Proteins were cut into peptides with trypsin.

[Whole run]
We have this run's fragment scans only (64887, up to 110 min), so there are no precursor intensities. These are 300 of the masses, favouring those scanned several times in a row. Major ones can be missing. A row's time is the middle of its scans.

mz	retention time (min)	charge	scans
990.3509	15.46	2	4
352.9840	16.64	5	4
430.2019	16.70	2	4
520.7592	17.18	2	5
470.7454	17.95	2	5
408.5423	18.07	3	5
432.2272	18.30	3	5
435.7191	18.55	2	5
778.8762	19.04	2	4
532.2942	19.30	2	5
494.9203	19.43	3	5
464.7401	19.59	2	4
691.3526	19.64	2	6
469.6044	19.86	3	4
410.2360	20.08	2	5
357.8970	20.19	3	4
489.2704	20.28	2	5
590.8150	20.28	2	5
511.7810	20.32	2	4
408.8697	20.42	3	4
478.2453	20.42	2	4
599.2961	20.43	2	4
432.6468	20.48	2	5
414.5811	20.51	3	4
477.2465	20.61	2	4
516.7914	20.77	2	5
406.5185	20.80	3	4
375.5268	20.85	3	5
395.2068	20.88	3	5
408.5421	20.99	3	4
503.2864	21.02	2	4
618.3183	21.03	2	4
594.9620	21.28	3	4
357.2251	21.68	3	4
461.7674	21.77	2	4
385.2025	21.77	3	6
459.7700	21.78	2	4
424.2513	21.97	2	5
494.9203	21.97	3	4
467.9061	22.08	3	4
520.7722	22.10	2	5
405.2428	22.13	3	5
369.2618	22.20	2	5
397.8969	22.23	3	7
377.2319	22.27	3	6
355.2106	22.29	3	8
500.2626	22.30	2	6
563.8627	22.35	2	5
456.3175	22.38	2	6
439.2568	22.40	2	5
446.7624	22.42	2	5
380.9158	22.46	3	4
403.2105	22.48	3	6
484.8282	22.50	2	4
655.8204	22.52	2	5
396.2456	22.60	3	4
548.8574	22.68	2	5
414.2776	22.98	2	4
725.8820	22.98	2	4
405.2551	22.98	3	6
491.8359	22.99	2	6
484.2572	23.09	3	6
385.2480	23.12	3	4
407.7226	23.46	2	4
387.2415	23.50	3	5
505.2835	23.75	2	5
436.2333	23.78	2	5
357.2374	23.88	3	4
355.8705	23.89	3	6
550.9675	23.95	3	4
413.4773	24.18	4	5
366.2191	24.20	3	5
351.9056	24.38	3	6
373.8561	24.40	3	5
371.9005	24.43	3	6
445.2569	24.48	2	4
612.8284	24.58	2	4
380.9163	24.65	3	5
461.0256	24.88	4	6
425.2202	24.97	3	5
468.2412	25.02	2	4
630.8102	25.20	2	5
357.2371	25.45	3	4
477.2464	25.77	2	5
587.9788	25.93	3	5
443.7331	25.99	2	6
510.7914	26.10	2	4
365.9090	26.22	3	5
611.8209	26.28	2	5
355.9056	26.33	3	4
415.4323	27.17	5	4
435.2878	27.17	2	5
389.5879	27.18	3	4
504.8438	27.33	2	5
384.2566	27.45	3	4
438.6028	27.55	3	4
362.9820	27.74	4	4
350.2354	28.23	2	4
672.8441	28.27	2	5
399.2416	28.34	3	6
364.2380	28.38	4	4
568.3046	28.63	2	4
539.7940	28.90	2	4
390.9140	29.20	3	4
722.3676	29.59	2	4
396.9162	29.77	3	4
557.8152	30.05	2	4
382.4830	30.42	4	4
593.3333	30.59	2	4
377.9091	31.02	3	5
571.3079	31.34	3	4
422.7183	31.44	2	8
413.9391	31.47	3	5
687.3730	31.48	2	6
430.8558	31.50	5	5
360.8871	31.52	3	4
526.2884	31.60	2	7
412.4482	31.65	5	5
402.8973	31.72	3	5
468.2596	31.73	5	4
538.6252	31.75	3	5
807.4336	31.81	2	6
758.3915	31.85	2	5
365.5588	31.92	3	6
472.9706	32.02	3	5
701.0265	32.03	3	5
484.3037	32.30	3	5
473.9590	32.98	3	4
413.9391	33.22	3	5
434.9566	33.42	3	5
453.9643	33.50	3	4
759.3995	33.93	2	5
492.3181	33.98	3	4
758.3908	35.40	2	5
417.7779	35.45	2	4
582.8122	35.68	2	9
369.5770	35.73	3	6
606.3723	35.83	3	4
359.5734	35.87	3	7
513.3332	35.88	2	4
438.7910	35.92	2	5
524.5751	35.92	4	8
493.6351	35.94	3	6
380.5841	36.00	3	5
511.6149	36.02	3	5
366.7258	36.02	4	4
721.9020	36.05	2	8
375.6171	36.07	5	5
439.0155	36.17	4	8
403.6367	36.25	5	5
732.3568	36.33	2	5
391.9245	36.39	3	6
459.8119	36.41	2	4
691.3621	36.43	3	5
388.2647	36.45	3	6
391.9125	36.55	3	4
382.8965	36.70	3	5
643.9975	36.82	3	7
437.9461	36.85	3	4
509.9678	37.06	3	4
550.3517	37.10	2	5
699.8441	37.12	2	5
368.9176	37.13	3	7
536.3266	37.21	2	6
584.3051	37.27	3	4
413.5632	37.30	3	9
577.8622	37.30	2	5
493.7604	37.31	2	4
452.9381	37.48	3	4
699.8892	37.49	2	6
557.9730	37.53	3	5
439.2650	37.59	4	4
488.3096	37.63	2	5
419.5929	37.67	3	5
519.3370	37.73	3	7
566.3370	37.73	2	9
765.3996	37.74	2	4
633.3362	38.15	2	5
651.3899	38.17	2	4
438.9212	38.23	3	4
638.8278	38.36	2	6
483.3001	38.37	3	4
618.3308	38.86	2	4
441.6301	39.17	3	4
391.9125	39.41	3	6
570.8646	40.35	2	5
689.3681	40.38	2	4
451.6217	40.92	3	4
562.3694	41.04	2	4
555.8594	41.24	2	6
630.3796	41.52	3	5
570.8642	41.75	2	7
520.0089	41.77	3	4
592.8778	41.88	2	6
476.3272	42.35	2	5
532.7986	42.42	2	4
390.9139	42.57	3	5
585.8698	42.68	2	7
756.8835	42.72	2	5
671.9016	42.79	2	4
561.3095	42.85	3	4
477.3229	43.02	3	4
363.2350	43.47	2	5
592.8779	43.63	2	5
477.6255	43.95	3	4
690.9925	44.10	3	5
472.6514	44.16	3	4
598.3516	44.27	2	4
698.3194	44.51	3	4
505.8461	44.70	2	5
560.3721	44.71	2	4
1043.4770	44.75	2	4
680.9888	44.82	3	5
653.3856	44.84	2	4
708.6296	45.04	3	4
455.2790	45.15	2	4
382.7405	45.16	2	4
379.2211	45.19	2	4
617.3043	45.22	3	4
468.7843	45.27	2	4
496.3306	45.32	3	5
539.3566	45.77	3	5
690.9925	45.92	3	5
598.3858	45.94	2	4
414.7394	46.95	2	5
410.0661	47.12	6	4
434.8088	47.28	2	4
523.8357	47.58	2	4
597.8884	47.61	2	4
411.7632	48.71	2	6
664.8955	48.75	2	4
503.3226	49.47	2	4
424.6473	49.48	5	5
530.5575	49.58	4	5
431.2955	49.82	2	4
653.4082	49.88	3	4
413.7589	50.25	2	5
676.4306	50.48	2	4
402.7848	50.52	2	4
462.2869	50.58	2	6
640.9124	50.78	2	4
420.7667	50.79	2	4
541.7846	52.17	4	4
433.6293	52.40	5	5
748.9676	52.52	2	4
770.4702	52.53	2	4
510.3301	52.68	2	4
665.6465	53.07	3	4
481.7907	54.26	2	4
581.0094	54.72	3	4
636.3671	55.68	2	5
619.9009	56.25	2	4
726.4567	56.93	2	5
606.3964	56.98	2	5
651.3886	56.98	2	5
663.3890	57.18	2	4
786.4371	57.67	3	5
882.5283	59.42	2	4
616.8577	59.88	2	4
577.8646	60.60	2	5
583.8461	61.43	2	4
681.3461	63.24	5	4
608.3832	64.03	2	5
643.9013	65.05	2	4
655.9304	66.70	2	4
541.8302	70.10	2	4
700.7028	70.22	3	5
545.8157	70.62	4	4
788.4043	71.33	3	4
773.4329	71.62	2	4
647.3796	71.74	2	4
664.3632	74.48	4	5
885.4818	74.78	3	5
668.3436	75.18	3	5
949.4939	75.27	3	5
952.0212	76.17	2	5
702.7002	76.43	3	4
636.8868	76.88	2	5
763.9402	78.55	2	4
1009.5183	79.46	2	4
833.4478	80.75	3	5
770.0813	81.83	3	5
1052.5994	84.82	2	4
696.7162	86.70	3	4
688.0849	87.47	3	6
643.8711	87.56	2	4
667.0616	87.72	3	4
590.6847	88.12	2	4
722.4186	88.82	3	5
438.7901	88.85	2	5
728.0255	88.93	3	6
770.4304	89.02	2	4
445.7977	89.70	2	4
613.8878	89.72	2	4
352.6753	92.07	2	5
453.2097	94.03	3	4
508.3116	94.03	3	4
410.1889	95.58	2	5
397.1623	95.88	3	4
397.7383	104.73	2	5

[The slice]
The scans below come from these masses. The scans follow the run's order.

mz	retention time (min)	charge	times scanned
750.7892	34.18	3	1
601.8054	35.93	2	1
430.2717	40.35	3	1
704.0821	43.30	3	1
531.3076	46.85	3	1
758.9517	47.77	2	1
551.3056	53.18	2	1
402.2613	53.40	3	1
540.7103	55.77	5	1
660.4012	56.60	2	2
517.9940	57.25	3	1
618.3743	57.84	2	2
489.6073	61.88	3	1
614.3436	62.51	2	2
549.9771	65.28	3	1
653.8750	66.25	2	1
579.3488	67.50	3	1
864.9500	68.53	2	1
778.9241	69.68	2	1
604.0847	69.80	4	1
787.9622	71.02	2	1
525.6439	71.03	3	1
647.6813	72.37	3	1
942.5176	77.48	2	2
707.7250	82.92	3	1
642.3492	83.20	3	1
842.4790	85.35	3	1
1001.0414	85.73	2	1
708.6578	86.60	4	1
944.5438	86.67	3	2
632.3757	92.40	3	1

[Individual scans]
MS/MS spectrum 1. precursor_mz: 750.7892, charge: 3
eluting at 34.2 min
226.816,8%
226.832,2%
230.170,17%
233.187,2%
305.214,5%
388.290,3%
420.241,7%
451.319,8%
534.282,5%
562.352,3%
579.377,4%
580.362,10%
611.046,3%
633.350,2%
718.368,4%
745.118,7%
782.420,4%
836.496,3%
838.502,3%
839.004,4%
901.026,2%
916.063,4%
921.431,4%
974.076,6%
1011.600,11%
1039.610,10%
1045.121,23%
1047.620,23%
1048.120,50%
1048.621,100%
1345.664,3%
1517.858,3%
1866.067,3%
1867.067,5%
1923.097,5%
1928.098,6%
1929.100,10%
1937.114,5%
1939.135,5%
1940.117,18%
Peak identities: cleaved tag 305.214 | b(1) 420.241 | y(1) 451.319 | y(2)-NH3 562.352 | y(2) 579.377 | y(8)³⁺ 611.046 | precursor-NH3³⁺ 745.118 | b(7)²⁺ 836.496 | y(8)²⁺ 916.063
Potential peptides:
- (+304.21)-DK(+304.21)NSGK(+304.21)EQK(+304.21) [good]

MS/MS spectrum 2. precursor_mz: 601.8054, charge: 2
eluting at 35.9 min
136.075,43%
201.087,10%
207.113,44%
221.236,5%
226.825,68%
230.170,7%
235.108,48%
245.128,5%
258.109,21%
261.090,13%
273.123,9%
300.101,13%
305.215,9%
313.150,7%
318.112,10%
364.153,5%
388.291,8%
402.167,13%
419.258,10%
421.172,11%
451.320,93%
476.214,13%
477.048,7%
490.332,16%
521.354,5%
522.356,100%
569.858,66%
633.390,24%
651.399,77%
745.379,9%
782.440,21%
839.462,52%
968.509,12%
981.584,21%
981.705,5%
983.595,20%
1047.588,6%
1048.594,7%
Peak identities: imm. Y 136.075 | internal-AE 201.087 | a(2) 207.113 | b(2) 235.108 | internal-AEG 258.109 | internal-ME 261.090 | internal-EGM-H2O 300.101 | cleaved tag 305.215 | internal-EGM 318.112 | b(3) 364.153 | b(4) 421.172 | y(1) 451.320 | y(2) 522.356 | y(3)-H2O 633.390 | y(3) 651.399 | y(4) 782.440 | y(5) 839.462 | y(6) 968.509
Potential peptides:
- YAEGMEAK(+304.21) [firm]

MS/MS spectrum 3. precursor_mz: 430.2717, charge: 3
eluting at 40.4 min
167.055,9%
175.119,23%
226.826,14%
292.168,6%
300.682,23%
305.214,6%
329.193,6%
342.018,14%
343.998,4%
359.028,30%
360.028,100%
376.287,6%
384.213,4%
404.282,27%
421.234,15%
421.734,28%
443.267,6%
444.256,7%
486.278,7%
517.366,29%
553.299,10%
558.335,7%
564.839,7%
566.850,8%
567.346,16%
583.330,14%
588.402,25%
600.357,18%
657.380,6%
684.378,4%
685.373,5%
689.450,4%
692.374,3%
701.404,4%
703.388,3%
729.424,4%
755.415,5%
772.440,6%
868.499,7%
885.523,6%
Peak identities: y(1) 175.119 | y(5)-NH3²⁺ 292.168 | y(5)²⁺ 300.682 | cleaved tag 305.214 | internal-ATR 329.193 | a(1) 376.287 | b(1) 404.282 | y(8)²⁺ 443.267 | y(4)-NH3 486.278 | b(2) 517.366 | y(5)-NH3 583.330 | b(3) 588.402 | y(5) 600.357 | y(6)-NH3 684.378 | b(4) 689.450 | y(6) 701.404 | y(7)-NH3 755.415 | y(7) 772.440 | y(8)-NH3 868.499 | y(8) 885.523
Potential peptides:
- (+304.21)-VLATPATRR [firm]

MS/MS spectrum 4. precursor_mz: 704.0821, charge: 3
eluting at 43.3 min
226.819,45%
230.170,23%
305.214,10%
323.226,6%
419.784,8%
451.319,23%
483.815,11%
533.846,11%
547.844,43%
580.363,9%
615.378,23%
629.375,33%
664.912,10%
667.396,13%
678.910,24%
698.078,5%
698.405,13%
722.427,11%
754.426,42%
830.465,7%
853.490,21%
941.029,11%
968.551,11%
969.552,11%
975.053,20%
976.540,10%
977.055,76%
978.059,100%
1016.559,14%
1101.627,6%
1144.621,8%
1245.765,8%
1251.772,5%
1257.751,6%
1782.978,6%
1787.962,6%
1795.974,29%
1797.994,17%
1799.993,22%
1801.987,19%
Peak identities: cleaved tag 305.214 | b(2)²⁺ 419.784 | y(1) 451.319 | b(3)²⁺ 483.815 | b(4)²⁺ 547.844 | y(2) 580.363 | b(5)²⁺ 629.375 | y(3) 667.396 | b(6)²⁺ 678.910 | precursor-H2O³⁺ 698.078 | precursor-NH3³⁺ 698.405 | b(7)²⁺ 722.427 | y(4) 754.426 | b(9)²⁺ 830.465 | y(5) 853.490 | y(6) 1016.559 | y(7) 1144.621 | b(5) 1257.751
Potential peptides:
- (+304.21)-TK(+304.21)QQYVSSEK(+304.21) [firm]

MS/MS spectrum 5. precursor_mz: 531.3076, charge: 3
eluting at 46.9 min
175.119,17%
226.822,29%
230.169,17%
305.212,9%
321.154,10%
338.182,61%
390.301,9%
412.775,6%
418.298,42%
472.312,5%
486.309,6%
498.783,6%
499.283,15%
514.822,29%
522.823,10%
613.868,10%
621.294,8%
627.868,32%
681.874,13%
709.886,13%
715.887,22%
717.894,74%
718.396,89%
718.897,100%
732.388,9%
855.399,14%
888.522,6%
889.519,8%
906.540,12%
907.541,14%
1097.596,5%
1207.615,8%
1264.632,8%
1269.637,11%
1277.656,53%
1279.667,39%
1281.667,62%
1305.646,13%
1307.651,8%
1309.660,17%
Peak identities: y(1) 175.119 | cleaved tag 305.212 | y(2)-NH3 321.154 | y(2) 338.182 | b(2)²⁺ 412.775 | b(3)²⁺ 486.309 | b(4)²⁺ 514.822 | y(5) 621.294 | b(6)²⁺ 627.868 | y(7) 855.399
Potential peptides:
- (+304.21)-K(+304.21)SFGPEYR [firm]

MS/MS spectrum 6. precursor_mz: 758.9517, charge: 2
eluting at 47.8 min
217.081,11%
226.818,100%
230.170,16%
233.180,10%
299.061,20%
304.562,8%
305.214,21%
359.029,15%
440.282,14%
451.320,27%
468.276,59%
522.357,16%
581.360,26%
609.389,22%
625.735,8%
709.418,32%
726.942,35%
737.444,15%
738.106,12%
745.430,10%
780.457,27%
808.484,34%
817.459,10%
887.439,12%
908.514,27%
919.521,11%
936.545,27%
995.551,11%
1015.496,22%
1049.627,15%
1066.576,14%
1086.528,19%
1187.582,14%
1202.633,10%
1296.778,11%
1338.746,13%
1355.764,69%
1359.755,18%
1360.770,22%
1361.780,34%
Peak identities: cleaved tag 305.214 | a(1) 440.282 | y(1) 451.320 | b(1) 468.276 | y(2) 522.357 | b(2) 581.360 | y(3) 609.389 | b(3) 709.418 | y(4) 737.444 | b(4) 780.457 | y(5) 808.484 | b(5) 908.514 | y(6)-NH3 919.521 | y(6) 936.545 | b(6) 995.551 | y(7) 1049.627 | b(7) 1066.576
Potential peptides:
- (+304.21)-YIQAQSAK(+304.21) [firm]

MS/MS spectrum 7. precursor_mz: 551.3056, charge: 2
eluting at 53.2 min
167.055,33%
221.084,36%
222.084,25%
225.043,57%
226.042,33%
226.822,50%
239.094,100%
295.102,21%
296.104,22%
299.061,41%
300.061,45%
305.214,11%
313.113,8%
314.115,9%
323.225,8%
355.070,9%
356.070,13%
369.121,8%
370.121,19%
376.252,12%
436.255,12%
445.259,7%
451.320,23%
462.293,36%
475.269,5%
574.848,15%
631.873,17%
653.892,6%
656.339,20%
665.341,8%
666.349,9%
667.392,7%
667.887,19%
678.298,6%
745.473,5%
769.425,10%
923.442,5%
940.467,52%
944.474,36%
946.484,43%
Peak identities: no ion series assigned
Potential peptides: none found

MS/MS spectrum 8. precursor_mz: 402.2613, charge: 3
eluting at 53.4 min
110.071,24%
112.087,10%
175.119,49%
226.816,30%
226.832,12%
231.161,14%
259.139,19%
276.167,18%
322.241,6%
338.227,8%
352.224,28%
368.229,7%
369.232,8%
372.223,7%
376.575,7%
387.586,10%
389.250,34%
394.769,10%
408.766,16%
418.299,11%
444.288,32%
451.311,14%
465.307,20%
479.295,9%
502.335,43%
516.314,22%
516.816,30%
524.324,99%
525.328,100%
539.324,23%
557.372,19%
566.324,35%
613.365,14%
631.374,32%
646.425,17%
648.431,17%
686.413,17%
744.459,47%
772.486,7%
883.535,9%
Peak identities: imm. R-NH3 112.087 | y(1) 175.119 | b(1)²⁺ 231.161 | y(2)-NH3 259.139 | y(2) 276.167 | b(3)²⁺ 352.224 | y(3)-NH3 372.223 | y(3) 389.250 | b(4)²⁺ 408.766 | b(5)²⁺ 465.307 | y(4) 502.335 | b(2)-NH3 557.372 | y(5)-H2O 613.365 | y(5) 631.374 | b(3)-NH3 686.413 | y(6) 744.459
Potential peptides:
- (+304.21)-RLEILTR [firm]

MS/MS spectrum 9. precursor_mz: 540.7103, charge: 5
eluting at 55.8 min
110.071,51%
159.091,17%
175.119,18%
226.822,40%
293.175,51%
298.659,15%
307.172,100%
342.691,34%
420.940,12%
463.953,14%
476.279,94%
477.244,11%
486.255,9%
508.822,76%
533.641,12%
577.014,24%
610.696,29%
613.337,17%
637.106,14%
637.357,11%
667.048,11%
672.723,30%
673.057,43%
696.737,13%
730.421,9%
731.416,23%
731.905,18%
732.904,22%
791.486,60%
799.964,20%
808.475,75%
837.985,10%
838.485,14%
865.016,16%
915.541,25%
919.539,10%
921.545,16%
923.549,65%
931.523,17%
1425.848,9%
Peak identities: imm. H 110.071 | imm. W 159.091 | y(1) 175.119 | b(3)-NH3²⁺ 298.659 | b(3)²⁺ 307.172 | b(4)²⁺ 342.691 | y(8)³⁺ 420.940 | y(9)³⁺ 463.953 | b(2) 476.279 | b(6)-H2O²⁺ 477.244 | b(6)²⁺ 486.255 | y(12)³⁺ 577.014 | y(13)³⁺ 610.696 | b(3) 613.337 | y(14)³⁺ 672.723 | y(14)³⁺+i 673.057 | y(11)-NH3²⁺ 799.964 | y(11)²⁺ 808.475 | y(12)²⁺ 865.016 | y(13)²⁺ 915.541
Potential peptides:
- (+304.21)-GNHAWTLPEESSRPIIK(+304.21)R [firm]

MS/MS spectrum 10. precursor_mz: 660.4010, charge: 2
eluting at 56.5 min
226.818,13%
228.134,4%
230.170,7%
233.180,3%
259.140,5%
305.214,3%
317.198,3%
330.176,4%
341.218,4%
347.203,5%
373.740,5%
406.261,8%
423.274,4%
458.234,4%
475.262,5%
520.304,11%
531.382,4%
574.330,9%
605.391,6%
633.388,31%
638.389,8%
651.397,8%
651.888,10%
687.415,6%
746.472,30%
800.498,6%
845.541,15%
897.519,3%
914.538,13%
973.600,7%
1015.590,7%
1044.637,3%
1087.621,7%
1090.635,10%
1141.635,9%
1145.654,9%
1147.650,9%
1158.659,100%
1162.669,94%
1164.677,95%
Peak identities: y(2)-NH3 259.140 | cleaved tag 305.214 | y(3)-NH3 330.176 | internal-NLI 341.218 | y(3) 347.203 | b(1) 406.261 | y(4)-NH3 458.234 | y(4) 475.262 | b(2) 520.304 | y(5) 574.330 | a(3) 605.391 | b(3) 633.388 | precursor-H2O²⁺ 651.397 | precursor-NH3²⁺ 651.888 | y(6) 687.415 | b(4) 746.472 | y(7) 800.498 | b(5) 845.541 | y(8)-NH3 897.519 | y(8) 914.538 | b(6) 973.600 | b(7) 1044.637
Potential peptides:
- (+304.21)-TNLIVQATR [firm]

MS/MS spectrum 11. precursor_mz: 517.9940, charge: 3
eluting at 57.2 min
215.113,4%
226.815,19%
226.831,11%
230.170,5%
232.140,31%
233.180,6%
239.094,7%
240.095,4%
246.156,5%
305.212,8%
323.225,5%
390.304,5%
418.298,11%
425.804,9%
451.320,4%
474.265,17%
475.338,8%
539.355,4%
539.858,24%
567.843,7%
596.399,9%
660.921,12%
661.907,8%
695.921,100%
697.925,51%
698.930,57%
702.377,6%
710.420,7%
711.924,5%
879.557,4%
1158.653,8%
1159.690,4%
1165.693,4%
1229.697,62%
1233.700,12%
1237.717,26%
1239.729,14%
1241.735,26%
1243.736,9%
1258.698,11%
Peak identities: y(2)-NH3 215.113 | y(2) 232.140 | cleaved tag 305.212 | a(1) 390.304 | b(1) 418.298 | b(2)²⁺ 425.804 | y(4) 474.265 | b(3)²⁺ 475.338 | b(4)²⁺ 539.858 | y(7)²⁺ 567.843 | b(5)²⁺ 596.399 | b(6)²⁺ 660.921 | y(6) 702.377
Potential peptides:
- (+304.21)-IK(+304.21)VELEGR [firm]

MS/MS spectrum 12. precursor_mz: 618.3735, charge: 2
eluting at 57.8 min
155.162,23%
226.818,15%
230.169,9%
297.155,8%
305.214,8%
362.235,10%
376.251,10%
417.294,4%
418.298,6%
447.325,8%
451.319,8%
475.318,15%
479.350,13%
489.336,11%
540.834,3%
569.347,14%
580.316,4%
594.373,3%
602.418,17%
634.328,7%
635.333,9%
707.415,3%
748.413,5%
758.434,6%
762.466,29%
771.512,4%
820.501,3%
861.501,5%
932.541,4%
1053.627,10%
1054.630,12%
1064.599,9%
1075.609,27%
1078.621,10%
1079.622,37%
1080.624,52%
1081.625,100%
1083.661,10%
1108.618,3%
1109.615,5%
Peak identities: cleaved tag 305.214 | b(1) 376.251 | b(2) 489.336 | b(3) 602.418 | y(5) 634.328
Potential peptides:
- (+304.21)-AILPAQYR [good]

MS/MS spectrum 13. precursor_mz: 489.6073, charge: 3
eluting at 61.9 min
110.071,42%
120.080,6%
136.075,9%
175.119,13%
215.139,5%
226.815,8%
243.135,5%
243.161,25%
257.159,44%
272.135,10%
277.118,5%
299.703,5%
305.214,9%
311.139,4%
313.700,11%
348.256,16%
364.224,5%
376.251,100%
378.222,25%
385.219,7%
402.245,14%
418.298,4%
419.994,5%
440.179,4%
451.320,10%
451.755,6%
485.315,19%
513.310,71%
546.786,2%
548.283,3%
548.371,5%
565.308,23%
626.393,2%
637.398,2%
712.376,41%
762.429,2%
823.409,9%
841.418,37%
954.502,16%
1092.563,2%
Peak identities: imm. H 110.071 | imm. F 120.080 | imm. Y 136.075 | y(1) 175.119 | internal-LE-CO 215.139 | internal-LE 243.135 | b(2)²⁺ 257.159 | y(2)-NH3 272.135 | internal-EF 277.118 | cleaved tag 305.214 | internal-FY 311.139 | b(3)²⁺ 313.700 | a(1) 348.256 | b(1) 376.251 | b(4)²⁺ 378.222 | y(3)-NH3 385.219 | y(3) 402.245 | internal-EFY 440.179 | b(5)²⁺ 451.755 | a(2) 485.315 | b(2) 513.310 | y(4)-NH3 548.283 | y(4) 565.308 | b(3) 626.393 | y(5) 712.376 | y(6)-H2O 823.409 | y(6) 841.418 | y(7) 954.502
Potential peptides:
- (+304.21)-AHLEFYLNR [firm]

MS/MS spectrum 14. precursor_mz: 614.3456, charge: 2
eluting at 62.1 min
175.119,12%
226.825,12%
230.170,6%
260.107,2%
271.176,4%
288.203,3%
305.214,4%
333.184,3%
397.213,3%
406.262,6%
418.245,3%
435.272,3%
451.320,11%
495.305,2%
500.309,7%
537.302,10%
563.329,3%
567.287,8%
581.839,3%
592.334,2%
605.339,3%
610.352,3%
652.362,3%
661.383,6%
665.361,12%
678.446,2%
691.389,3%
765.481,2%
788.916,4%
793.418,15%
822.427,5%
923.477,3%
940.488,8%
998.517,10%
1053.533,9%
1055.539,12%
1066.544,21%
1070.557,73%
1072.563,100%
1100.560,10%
Peak identities: y(1) 175.119 | y(2)-NH3 271.176 | y(2) 288.203 | cleaved tag 305.214 | b(1) 406.262 | y(3)-NH3 418.245 | y(3) 435.272 | b(2) 537.302 | y(4) 563.329 | precursor-H2O²⁺ 605.339 | b(3) 665.361 | y(5) 691.389 | b(4) 793.418 | y(6) 822.427 | b(5) 940.488
Potential peptides:
- (+304.21)-TMQQFLR [firm]

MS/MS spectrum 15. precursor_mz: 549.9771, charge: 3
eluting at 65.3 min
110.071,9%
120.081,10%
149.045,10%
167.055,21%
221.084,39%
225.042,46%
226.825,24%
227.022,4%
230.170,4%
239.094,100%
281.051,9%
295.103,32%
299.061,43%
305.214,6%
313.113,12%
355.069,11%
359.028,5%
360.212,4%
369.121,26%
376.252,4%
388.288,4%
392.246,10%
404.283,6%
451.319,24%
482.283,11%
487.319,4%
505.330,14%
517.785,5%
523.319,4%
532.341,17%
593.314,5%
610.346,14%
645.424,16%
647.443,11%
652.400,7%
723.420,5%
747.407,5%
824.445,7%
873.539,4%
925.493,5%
Peak identities: imm. H 110.071 | imm. F 120.081 | cleaved tag 305.214 | b(1) 392.246 | y(4) 482.283 | b(2)-H2O 487.319 | b(2) 505.330 | y(5)-NH3 593.314 | y(5) 610.346 | b(3) 652.400 | y(6) 723.420 | b(5) 824.445 | b(6) 925.493
Potential peptides:
- (+304.21)-SLFDGTLQGIHR [firm]

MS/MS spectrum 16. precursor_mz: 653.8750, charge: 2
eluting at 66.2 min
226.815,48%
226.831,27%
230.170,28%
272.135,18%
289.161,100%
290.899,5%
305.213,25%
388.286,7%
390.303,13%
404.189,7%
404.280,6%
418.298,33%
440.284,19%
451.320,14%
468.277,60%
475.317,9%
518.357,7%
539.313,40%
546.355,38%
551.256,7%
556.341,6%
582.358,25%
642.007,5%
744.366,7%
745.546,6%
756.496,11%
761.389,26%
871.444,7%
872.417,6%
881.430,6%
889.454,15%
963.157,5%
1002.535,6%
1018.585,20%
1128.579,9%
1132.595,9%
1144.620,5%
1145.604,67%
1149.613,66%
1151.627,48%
Peak identities: y(2)-NH3 272.135 | y(2) 289.161 | cleaved tag 305.213 | a(1) 390.303 | y(3) 404.189 | b(1) 418.298 | a(2) 518.357 | b(2) 546.355 | y(4) 551.256 | y(6)-NH3 744.366 | b(4) 756.496 | y(6) 761.389 | y(7)-H2O 871.444 | y(7)-NH3 872.417 | y(7) 889.454 | b(6) 1018.585
Potential peptides:
- (+304.21)-IQPLFDNR [firm]

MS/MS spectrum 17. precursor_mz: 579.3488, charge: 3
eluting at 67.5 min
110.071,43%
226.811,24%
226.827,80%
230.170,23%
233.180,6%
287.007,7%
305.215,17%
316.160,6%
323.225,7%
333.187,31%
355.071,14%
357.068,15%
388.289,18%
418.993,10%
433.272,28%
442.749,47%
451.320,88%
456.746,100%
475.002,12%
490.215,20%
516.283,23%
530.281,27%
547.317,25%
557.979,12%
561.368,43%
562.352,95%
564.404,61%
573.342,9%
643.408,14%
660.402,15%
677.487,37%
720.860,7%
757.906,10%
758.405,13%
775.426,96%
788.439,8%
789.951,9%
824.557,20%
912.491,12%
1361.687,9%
Peak identities: imm. H 110.071 | cleaved tag 305.215 | b(1) 433.272 | y(1) 451.320 | b(5)²⁺ 456.746 | b(6)²⁺ 530.281 | b(2) 547.317 | y(2) 564.404 | precursor-H2O³⁺ 573.342 | b(3) 660.402 | y(3) 677.487 | b(4)-NH3 758.405 | b(4) 775.426 | y(4) 824.557 | b(5) 912.491
Potential peptides:
- (+304.21)-QNLDHFIIK(+304.21) [firm]

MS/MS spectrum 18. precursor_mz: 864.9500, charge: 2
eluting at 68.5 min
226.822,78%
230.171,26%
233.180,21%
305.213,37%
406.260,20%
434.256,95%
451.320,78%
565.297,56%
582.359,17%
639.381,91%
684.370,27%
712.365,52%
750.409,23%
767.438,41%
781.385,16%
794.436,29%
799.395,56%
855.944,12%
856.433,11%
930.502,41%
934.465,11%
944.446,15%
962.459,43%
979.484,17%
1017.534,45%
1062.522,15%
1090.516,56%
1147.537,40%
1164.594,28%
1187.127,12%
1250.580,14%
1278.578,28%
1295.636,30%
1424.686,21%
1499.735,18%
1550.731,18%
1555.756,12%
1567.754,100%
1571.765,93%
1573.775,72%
Peak identities: cleaved tag 305.213 | a(1) 406.260 | b(1) 434.256 | y(1) 451.320 | b(2) 565.297 | y(2) 582.359 | y(3) 639.381 | a(3) 684.370 | b(3) 712.365 | y(4)-NH3 750.409 | y(4) 767.438 | b(4)-H2O 781.385 | b(4) 799.395 | precursor-H2O²⁺ 855.944 | precursor-NH3²⁺ 856.433 | y(5) 930.502 | a(5) 934.465 | b(5)-H2O 944.446 | b(5) 962.459 | y(6) 1017.534 | a(6) 1062.522 | b(6) 1090.516 | b(7) 1147.537 | y(7) 1164.594 | a(8) 1250.580 | b(8) 1278.578 | y(8) 1295.636
Potential peptides:
- (+304.21)-EMFSYQGMK(+304.21) [firm]

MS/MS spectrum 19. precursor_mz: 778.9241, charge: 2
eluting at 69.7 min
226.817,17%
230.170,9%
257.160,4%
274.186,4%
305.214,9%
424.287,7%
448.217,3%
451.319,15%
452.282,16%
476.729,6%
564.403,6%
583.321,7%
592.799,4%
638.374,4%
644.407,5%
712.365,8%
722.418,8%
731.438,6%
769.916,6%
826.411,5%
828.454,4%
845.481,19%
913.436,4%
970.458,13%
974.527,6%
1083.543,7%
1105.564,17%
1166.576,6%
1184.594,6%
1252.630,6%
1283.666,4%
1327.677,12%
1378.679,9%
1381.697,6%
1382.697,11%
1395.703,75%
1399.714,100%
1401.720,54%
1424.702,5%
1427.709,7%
Peak identities: y(2)-NH3 257.160 | y(2) 274.186 | cleaved tag 305.214 | a(1) 424.287 | b(1) 452.282 | b(2) 583.321 | y(6) 644.407 | b(3) 712.365 | y(7) 731.438 | precursor-H2O²⁺ 769.916 | b(4) 826.411 | y(8)-NH3 828.454 | y(8) 845.481 | b(5) 913.436 | b(6) 970.458 | y(9) 974.527 | b(7) 1083.543 | y(10) 1105.564 | b(8)-H2O 1166.576 | b(8) 1184.594 | b(9) 1283.666
Potential peptides:
- (+304.21)-FMENSGLTVVR [firm]

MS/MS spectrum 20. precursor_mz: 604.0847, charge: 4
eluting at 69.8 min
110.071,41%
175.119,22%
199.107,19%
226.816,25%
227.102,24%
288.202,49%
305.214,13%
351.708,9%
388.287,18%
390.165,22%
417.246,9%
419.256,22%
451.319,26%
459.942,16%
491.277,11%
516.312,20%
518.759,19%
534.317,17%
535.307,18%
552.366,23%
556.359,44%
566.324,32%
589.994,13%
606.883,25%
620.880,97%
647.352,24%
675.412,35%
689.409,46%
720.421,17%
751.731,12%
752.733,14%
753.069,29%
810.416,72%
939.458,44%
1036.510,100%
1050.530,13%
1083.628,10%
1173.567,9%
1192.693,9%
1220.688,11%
Peak identities: imm. H 110.071 | y(1) 175.119 | internal-PE-CO 199.107 | internal-PE 227.102 | y(2) 288.202 | cleaved tag 305.214 | internal-PEY 390.165 | y(3) 417.246 | b(1) 419.256 | b(6)³⁺ 459.942 | y(4) 516.312 | y(8)²⁺ 518.759 | b(8)³⁺ 535.307 | b(4)²⁺ 556.359 | b(2) 566.324 | b(5)²⁺ 620.880 | y(5) 647.352 | b(6)²⁺ 689.409 | y(6) 810.416 | y(7) 939.458 | y(8) 1036.510 | y(9) 1173.567
Potential peptides:
- (+304.21)-NFLK(+304.21)EHPEYMVELR [firm]

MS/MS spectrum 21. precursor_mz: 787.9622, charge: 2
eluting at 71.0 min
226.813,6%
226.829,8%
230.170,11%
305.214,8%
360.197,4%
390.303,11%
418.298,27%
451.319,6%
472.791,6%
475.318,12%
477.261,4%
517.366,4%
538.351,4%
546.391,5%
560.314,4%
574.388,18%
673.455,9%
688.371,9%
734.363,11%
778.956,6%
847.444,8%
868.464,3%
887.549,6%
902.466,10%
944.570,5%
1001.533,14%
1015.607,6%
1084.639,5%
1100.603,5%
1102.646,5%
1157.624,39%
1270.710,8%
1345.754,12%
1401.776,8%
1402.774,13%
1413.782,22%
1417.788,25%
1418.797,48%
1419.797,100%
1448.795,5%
Peak identities: cleaved tag 305.214 | y(3) 360.197 | a(1) 390.303 | b(1) 418.298 | b(2) 475.318 | a(3) 546.391 | y(5) 560.314 | b(3) 574.388 | b(4) 673.455 | y(7) 688.371 | precursor-H2O²⁺ 778.956 | b(6) 887.549 | y(9) 902.466 | b(7) 944.570 | y(10) 1001.533 | b(8) 1015.607 | b(9)-H2O 1084.639 | y(11) 1100.603 | b(9) 1102.646 | y(12) 1157.624
Potential peptides:
- (+304.21)-LGVVDVGASLQGR [firm]

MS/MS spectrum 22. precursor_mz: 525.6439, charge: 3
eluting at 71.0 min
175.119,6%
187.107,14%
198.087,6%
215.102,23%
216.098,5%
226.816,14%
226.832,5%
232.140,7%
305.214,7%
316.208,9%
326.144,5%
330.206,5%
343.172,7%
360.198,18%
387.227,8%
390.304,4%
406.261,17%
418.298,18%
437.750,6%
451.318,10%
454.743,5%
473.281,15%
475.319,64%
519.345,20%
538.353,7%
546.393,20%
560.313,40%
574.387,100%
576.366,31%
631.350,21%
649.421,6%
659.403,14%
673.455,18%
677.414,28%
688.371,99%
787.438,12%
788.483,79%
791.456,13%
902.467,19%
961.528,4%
Same neutral mass as scan 21, in a different charge state and at about the same time. Recurring here: scan 21's b(1), b(2), b(3), b(4), y(3), y(5), y(7) and y(9).
Peak identities: y(1) 175.119 | internal-VD-CO 187.107 | internal-GAS-H2O 198.087 | internal-VD 215.102 | internal-GAS 216.098 | y(2) 232.140 | cleaved tag 305.214 | y(3)-NH3 343.172 | y(3) 360.198 | a(1) 390.304 | b(1) 418.298 | y(4) 473.281 | b(2) 475.319 | a(3) 546.393 | y(5) 560.313 | b(3) 574.387 | y(6) 631.350 | b(4) 673.455 | y(7) 688.371 | y(8) 787.438 | b(5) 788.483 | y(9) 902.467
Potential peptides:
- (+304.21)-LGVVDVGASLQGR [firm]

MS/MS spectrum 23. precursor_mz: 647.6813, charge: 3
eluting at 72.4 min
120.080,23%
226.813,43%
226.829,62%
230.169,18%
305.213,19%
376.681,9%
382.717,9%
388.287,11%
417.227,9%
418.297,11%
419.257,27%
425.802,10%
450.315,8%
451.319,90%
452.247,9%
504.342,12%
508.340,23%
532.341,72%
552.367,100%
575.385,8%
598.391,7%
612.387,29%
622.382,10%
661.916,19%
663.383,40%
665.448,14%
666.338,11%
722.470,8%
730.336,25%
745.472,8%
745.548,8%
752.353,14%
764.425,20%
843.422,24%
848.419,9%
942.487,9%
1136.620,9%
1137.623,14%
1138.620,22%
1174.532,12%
Peak identities: imm. F 120.080 | cleaved tag 305.213 | y(1) 451.319 | b(1) 452.247 | y(2) 508.340 | y(3) 622.382 | b(3)-CH4SO 666.338 | b(3) 730.336 | b(4) 843.422 | b(5) 942.487
Potential peptides:
- (+304.21)-M(+15.99)YDIVTEFNGK(+304.21) [firm]

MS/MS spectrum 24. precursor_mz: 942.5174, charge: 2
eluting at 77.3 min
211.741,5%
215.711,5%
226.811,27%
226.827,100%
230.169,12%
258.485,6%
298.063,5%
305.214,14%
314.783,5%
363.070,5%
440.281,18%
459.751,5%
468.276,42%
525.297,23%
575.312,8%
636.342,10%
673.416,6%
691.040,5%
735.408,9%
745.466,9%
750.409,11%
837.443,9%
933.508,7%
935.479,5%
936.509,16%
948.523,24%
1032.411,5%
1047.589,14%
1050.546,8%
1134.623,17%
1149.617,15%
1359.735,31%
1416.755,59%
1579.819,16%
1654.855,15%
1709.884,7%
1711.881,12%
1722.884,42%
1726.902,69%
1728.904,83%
Peak identities: cleaved tag 305.214 | a(1) 440.281 | b(1) 468.276 | b(2) 525.297 | y(5) 636.342 | y(6) 735.408 | b(4) 750.409 | b(5) 837.443 | precursor-H2O²⁺ 933.508 | b(6) 936.509 | y(9) 948.523 | y(10) 1047.589 | b(8) 1050.546 | y(11) 1134.623 | b(9) 1149.617 | y(13) 1359.735 | y(14) 1416.755
Potential peptides:
- (+304.21)-YGPQSVGGVVNFVTR [firm]

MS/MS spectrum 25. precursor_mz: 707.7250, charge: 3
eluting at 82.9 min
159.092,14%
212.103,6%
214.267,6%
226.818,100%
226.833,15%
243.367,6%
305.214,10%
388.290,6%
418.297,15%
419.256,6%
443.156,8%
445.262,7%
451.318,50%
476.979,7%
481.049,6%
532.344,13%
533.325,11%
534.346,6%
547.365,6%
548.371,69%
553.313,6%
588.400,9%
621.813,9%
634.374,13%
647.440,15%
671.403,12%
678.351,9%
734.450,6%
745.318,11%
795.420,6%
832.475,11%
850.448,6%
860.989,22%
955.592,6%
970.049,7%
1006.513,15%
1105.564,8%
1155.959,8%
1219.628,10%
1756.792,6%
Peak identities: imm. W 159.092 | cleaved tag 305.214 | b(1) 418.297 | y(1) 451.318 | b(2) 533.325 | y(2) 548.371 | b(3) 634.374 | y(3) 734.450 | b(6) 1006.513 | b(8) 1219.628
Potential peptides:
- (+304.21)-IN(+0.98)TWADVNPAWPK(+304.21) [good]

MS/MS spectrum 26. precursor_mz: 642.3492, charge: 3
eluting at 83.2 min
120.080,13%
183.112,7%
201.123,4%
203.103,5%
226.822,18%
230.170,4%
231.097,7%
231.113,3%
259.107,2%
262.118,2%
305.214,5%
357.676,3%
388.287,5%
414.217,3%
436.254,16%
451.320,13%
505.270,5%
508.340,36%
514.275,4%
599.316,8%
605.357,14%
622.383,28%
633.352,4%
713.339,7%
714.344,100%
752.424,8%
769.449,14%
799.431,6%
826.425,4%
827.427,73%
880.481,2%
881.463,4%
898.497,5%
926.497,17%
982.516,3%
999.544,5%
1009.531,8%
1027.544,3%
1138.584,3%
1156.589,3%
Compared with scan 23, this peptide measures about 16.00 Da lighter. Shared peaks include scan 23's y(1), y(2) and y(3). Moved by the same mass: scan 23's b(1) to 436.254, b(3) to 714.344, b(4) to 827.427, b(5) to 926.497.
Peak identities: imm. F 120.080 | internal-VT-H2O 183.112 | internal-VT 201.123 | internal-TE-CO 203.103 | internal-TE 231.097 | internal-FN 262.118 | cleaved tag 305.214 | b(1) 436.254 | y(1) 451.320 | y(2) 508.340 | b(2) 599.316 | y(3)-NH3 605.357 | y(3) 622.383 | b(3) 714.344 | y(4)-NH3 752.424 | y(4) 769.449 | a(4) 799.431 | b(4) 827.427 | y(5)-H2O 880.481 | y(5)-NH3 881.463 | y(5) 898.497 | b(5) 926.497 | y(6)-NH3 982.516 | y(6) 999.544 | b(6)-H2O 1009.531 | b(6) 1027.544 | b(7)-H2O 1138.584 | b(7) 1156.589
Potential peptides:
- (+304.21)-MYDIVTEFNGK(+304.21) [firm]

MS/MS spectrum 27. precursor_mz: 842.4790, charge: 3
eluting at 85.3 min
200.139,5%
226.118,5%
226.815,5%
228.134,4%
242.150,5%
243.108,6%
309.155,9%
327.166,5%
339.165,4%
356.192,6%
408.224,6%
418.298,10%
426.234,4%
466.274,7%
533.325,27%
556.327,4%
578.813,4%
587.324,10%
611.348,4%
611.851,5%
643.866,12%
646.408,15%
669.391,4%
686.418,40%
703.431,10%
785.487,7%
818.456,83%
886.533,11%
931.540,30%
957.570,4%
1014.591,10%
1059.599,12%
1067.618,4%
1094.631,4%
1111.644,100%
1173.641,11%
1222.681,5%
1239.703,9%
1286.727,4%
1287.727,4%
Peak identities: internal-NL-CO 200.139 | internal-QP 226.118 | internal-NL 228.134 | internal-LQ 242.150 | internal-QN 243.108 | internal-PGAT 327.166 | internal-LQN 356.192 | b(1) 418.298 | internal-PGATV 426.234 | b(2) 533.325 | y(11)²⁺ 556.327 | y(12)-H2O²⁺ 611.348 | y(12)-H2O²⁺+i 611.851 | b(3) 646.408 | y(6)-NH3 669.391 | y(6) 686.418 | b(4) 703.431 | y(7) 785.487 | b(5) 818.456 | y(8) 886.533 | b(6) 931.540 | y(9) 957.570 | y(10) 1014.591 | b(7) 1059.599 | y(11) 1111.644 | b(8) 1173.641 | y(12)-NH3 1222.681 | y(12) 1239.703 | b(9) 1286.727 | b(9)+i 1287.727
Potential peptides:
- (+304.21)-IDIGDLQNLQPGATVPVTLTR [firm]

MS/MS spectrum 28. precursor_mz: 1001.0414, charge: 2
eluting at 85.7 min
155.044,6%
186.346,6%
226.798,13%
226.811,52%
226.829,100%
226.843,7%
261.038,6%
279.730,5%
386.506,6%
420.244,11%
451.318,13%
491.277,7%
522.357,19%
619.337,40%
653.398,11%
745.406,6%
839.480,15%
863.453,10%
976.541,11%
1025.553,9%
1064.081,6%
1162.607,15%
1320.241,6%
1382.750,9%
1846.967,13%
Peak identities: b(1) 420.244 | y(1) 451.318 | b(2) 491.277 | y(2) 522.357 | b(3) 619.337 | y(3) 653.398 | y(4) 839.480 | b(5) 863.453 | b(6) 976.541 | y(6) 1025.553 | b(8) 1162.607 | y(9) 1382.750
Potential peptides:
- (+304.21)-DAQPFIADWMAK(+304.21) [firm]

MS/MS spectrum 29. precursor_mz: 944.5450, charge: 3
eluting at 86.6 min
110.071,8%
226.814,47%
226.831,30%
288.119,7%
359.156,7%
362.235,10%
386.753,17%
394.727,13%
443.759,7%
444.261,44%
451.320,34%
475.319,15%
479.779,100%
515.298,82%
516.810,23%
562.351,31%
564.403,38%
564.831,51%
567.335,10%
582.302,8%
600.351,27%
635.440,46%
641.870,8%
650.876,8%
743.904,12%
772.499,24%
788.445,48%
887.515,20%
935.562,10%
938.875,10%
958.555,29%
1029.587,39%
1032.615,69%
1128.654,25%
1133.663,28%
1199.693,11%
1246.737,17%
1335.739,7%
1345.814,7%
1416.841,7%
Peak identities: imm. H 110.071 | internal-ATD 288.119 | internal-ATDA 359.156 | b(1) 362.235 | y(4)²⁺ 386.753 | y(1) 451.320 | b(2) 475.319 | y(6)²⁺ 516.810 | b(3) 562.351 | y(2) 564.403 | y(7)²⁺ 567.335 | internal-PYHAI 582.302 | y(3) 635.440 | y(4) 772.499 | b(5) 788.445 | b(6) 887.515 | y(5) 935.562 | precursor-NH3³⁺ 938.875 | b(7) 958.555 | b(8) 1029.587 | y(6) 1032.615 | b(9) 1128.654 | y(7) 1133.663 | b(10) 1199.693 | y(8) 1246.737 | y(9) 1345.814 | y(10) 1416.841
Potential peptides:
- (+304.21)-GISPEVAAVATDAVLTPYHAIK(+304.21) [firm]

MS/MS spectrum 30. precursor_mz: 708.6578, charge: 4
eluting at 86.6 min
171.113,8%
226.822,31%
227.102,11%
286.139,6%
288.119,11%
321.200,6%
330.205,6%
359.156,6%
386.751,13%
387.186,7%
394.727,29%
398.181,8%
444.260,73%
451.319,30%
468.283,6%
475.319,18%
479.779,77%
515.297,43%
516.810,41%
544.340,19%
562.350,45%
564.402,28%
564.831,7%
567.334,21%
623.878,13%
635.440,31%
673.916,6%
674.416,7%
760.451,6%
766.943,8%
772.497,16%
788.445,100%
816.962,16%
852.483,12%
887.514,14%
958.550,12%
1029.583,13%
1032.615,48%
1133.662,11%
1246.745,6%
Same neutral mass as scan 29, in a different charge state and at about the same time. Shared peaks include scan 29's y(3), y(4), y(4)²⁺, y(6), y(6)²⁺, y(7), y(7)²⁺ and y(8).
Peak identities: internal-VA 171.113 | internal-PE 227.102 | internal-DAV 286.139 | internal-ATD 288.119 | internal-ATDA 359.156 | y(4)²⁺ 386.751 | internal-VATD 387.186 | internal-PYH 398.181 | y(1) 451.319 | y(5)²⁺ 468.283 | b(2) 475.319 | y(6)²⁺ 516.810 | b(3)-H2O 544.340 | b(3) 562.350 | y(2) 564.402 | y(7)²⁺ 567.334 | y(8)²⁺ 623.878 | y(3) 635.440 | a(5) 760.451 | y(4) 772.497 | b(5) 788.445 | y(12)²⁺ 816.962 | y(13)²⁺ 852.483 | b(6) 887.514 | b(7) 958.550 | b(8) 1029.583 | y(6) 1032.615 | y(7) 1133.662 | y(8) 1246.745
Potential peptides:
- (+304.21)-GISPEVAAVATDAVLTPYHAIK(+304.21) [firm]

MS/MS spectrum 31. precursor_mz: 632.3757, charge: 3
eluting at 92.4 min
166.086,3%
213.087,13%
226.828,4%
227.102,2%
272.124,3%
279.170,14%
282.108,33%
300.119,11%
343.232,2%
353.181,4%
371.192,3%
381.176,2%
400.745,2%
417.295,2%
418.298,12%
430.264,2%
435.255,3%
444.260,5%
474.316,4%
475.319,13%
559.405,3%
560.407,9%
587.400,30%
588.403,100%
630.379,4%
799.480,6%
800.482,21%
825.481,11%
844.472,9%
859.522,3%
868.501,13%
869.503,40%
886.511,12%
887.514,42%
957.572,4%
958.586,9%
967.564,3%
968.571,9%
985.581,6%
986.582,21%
Peak identities: b(1) 418.298 | b(3) 630.379 | y(7) 825.481 | b(5) 844.472
Potential peptides:
- (+304.21)-LPDVDLLPELITPR [good]
Another precursor seems to contribute: (+304.21)-LGLPDSVIF/2 at m/z 632.88, with y(1) 166.086 | y(2) 279.170 | b(2) 475.319 | b(3) 588.403 | b(5) 800.482 | b(6) 887.514 | b(7) 986.582

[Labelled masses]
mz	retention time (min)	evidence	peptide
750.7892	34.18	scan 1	(+304.21)-DK(+304.21)NSGK(+304.21)EQK(+304.21)
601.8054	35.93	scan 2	YAEGMEAK(+304.21)
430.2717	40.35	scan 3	(+304.21)-VLATPATRR
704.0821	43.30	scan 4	(+304.21)-TK(+304.21)QQYVSSEK(+304.21)
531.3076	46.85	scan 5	(+304.21)-K(+304.21)SFGPEYR
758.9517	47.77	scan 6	(+304.21)-YIQAQSAK(+304.21)
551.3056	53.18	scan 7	unassigned
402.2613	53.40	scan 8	(+304.21)-RLEILTR
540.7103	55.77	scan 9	(+304.21)-GNHAWTLPEESSRPIIK(+304.21)R
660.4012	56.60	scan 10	(+304.21)-TNLIVQATR
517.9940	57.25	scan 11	(+304.21)-IK(+304.21)VELEGR
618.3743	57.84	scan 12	(+304.21)-AILPAQYR
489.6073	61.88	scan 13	(+304.21)-AHLEFYLNR
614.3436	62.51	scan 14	(+304.21)-TMQQFLR
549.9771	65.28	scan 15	(+304.21)-SLFDGTLQGIHR
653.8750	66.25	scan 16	(+304.21)-IQPLFDNR
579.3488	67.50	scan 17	(+304.21)-QNLDHFIIK(+304.21)
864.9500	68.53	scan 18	(+304.21)-EMFSYQGMK(+304.21)
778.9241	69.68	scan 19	(+304.21)-FMENSGLTVVR
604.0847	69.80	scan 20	(+304.21)-NFLK(+304.21)EHPEYMVELR
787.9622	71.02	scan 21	(+304.21)-LGVVDVGASLQGR
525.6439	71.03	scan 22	(+304.21)-LGVVDVGASLQGR
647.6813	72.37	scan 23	(+304.21)-M(+15.99)YDIVTEFNGK(+304.21)
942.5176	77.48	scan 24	(+304.21)-YGPQSVGGVVNFVTR
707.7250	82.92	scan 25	(+304.21)-IN(+0.98)TWADVNPAWPK(+304.21)
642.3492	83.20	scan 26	(+304.21)-MYDIVTEFNGK(+304.21)
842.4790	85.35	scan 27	(+304.21)-IDIGDLQNLQPGATVPVTLTR
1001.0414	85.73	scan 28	(+304.21)-DAQPFIADWMAK(+304.21)
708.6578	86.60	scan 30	(+304.21)-GISPEVAAVATDAVLTPYHAIK(+304.21)
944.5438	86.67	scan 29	(+304.21)-GISPEVAAVATDAVLTPYHAIK(+304.21)
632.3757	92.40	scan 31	(+304.21)-LPDVDLLPELITPR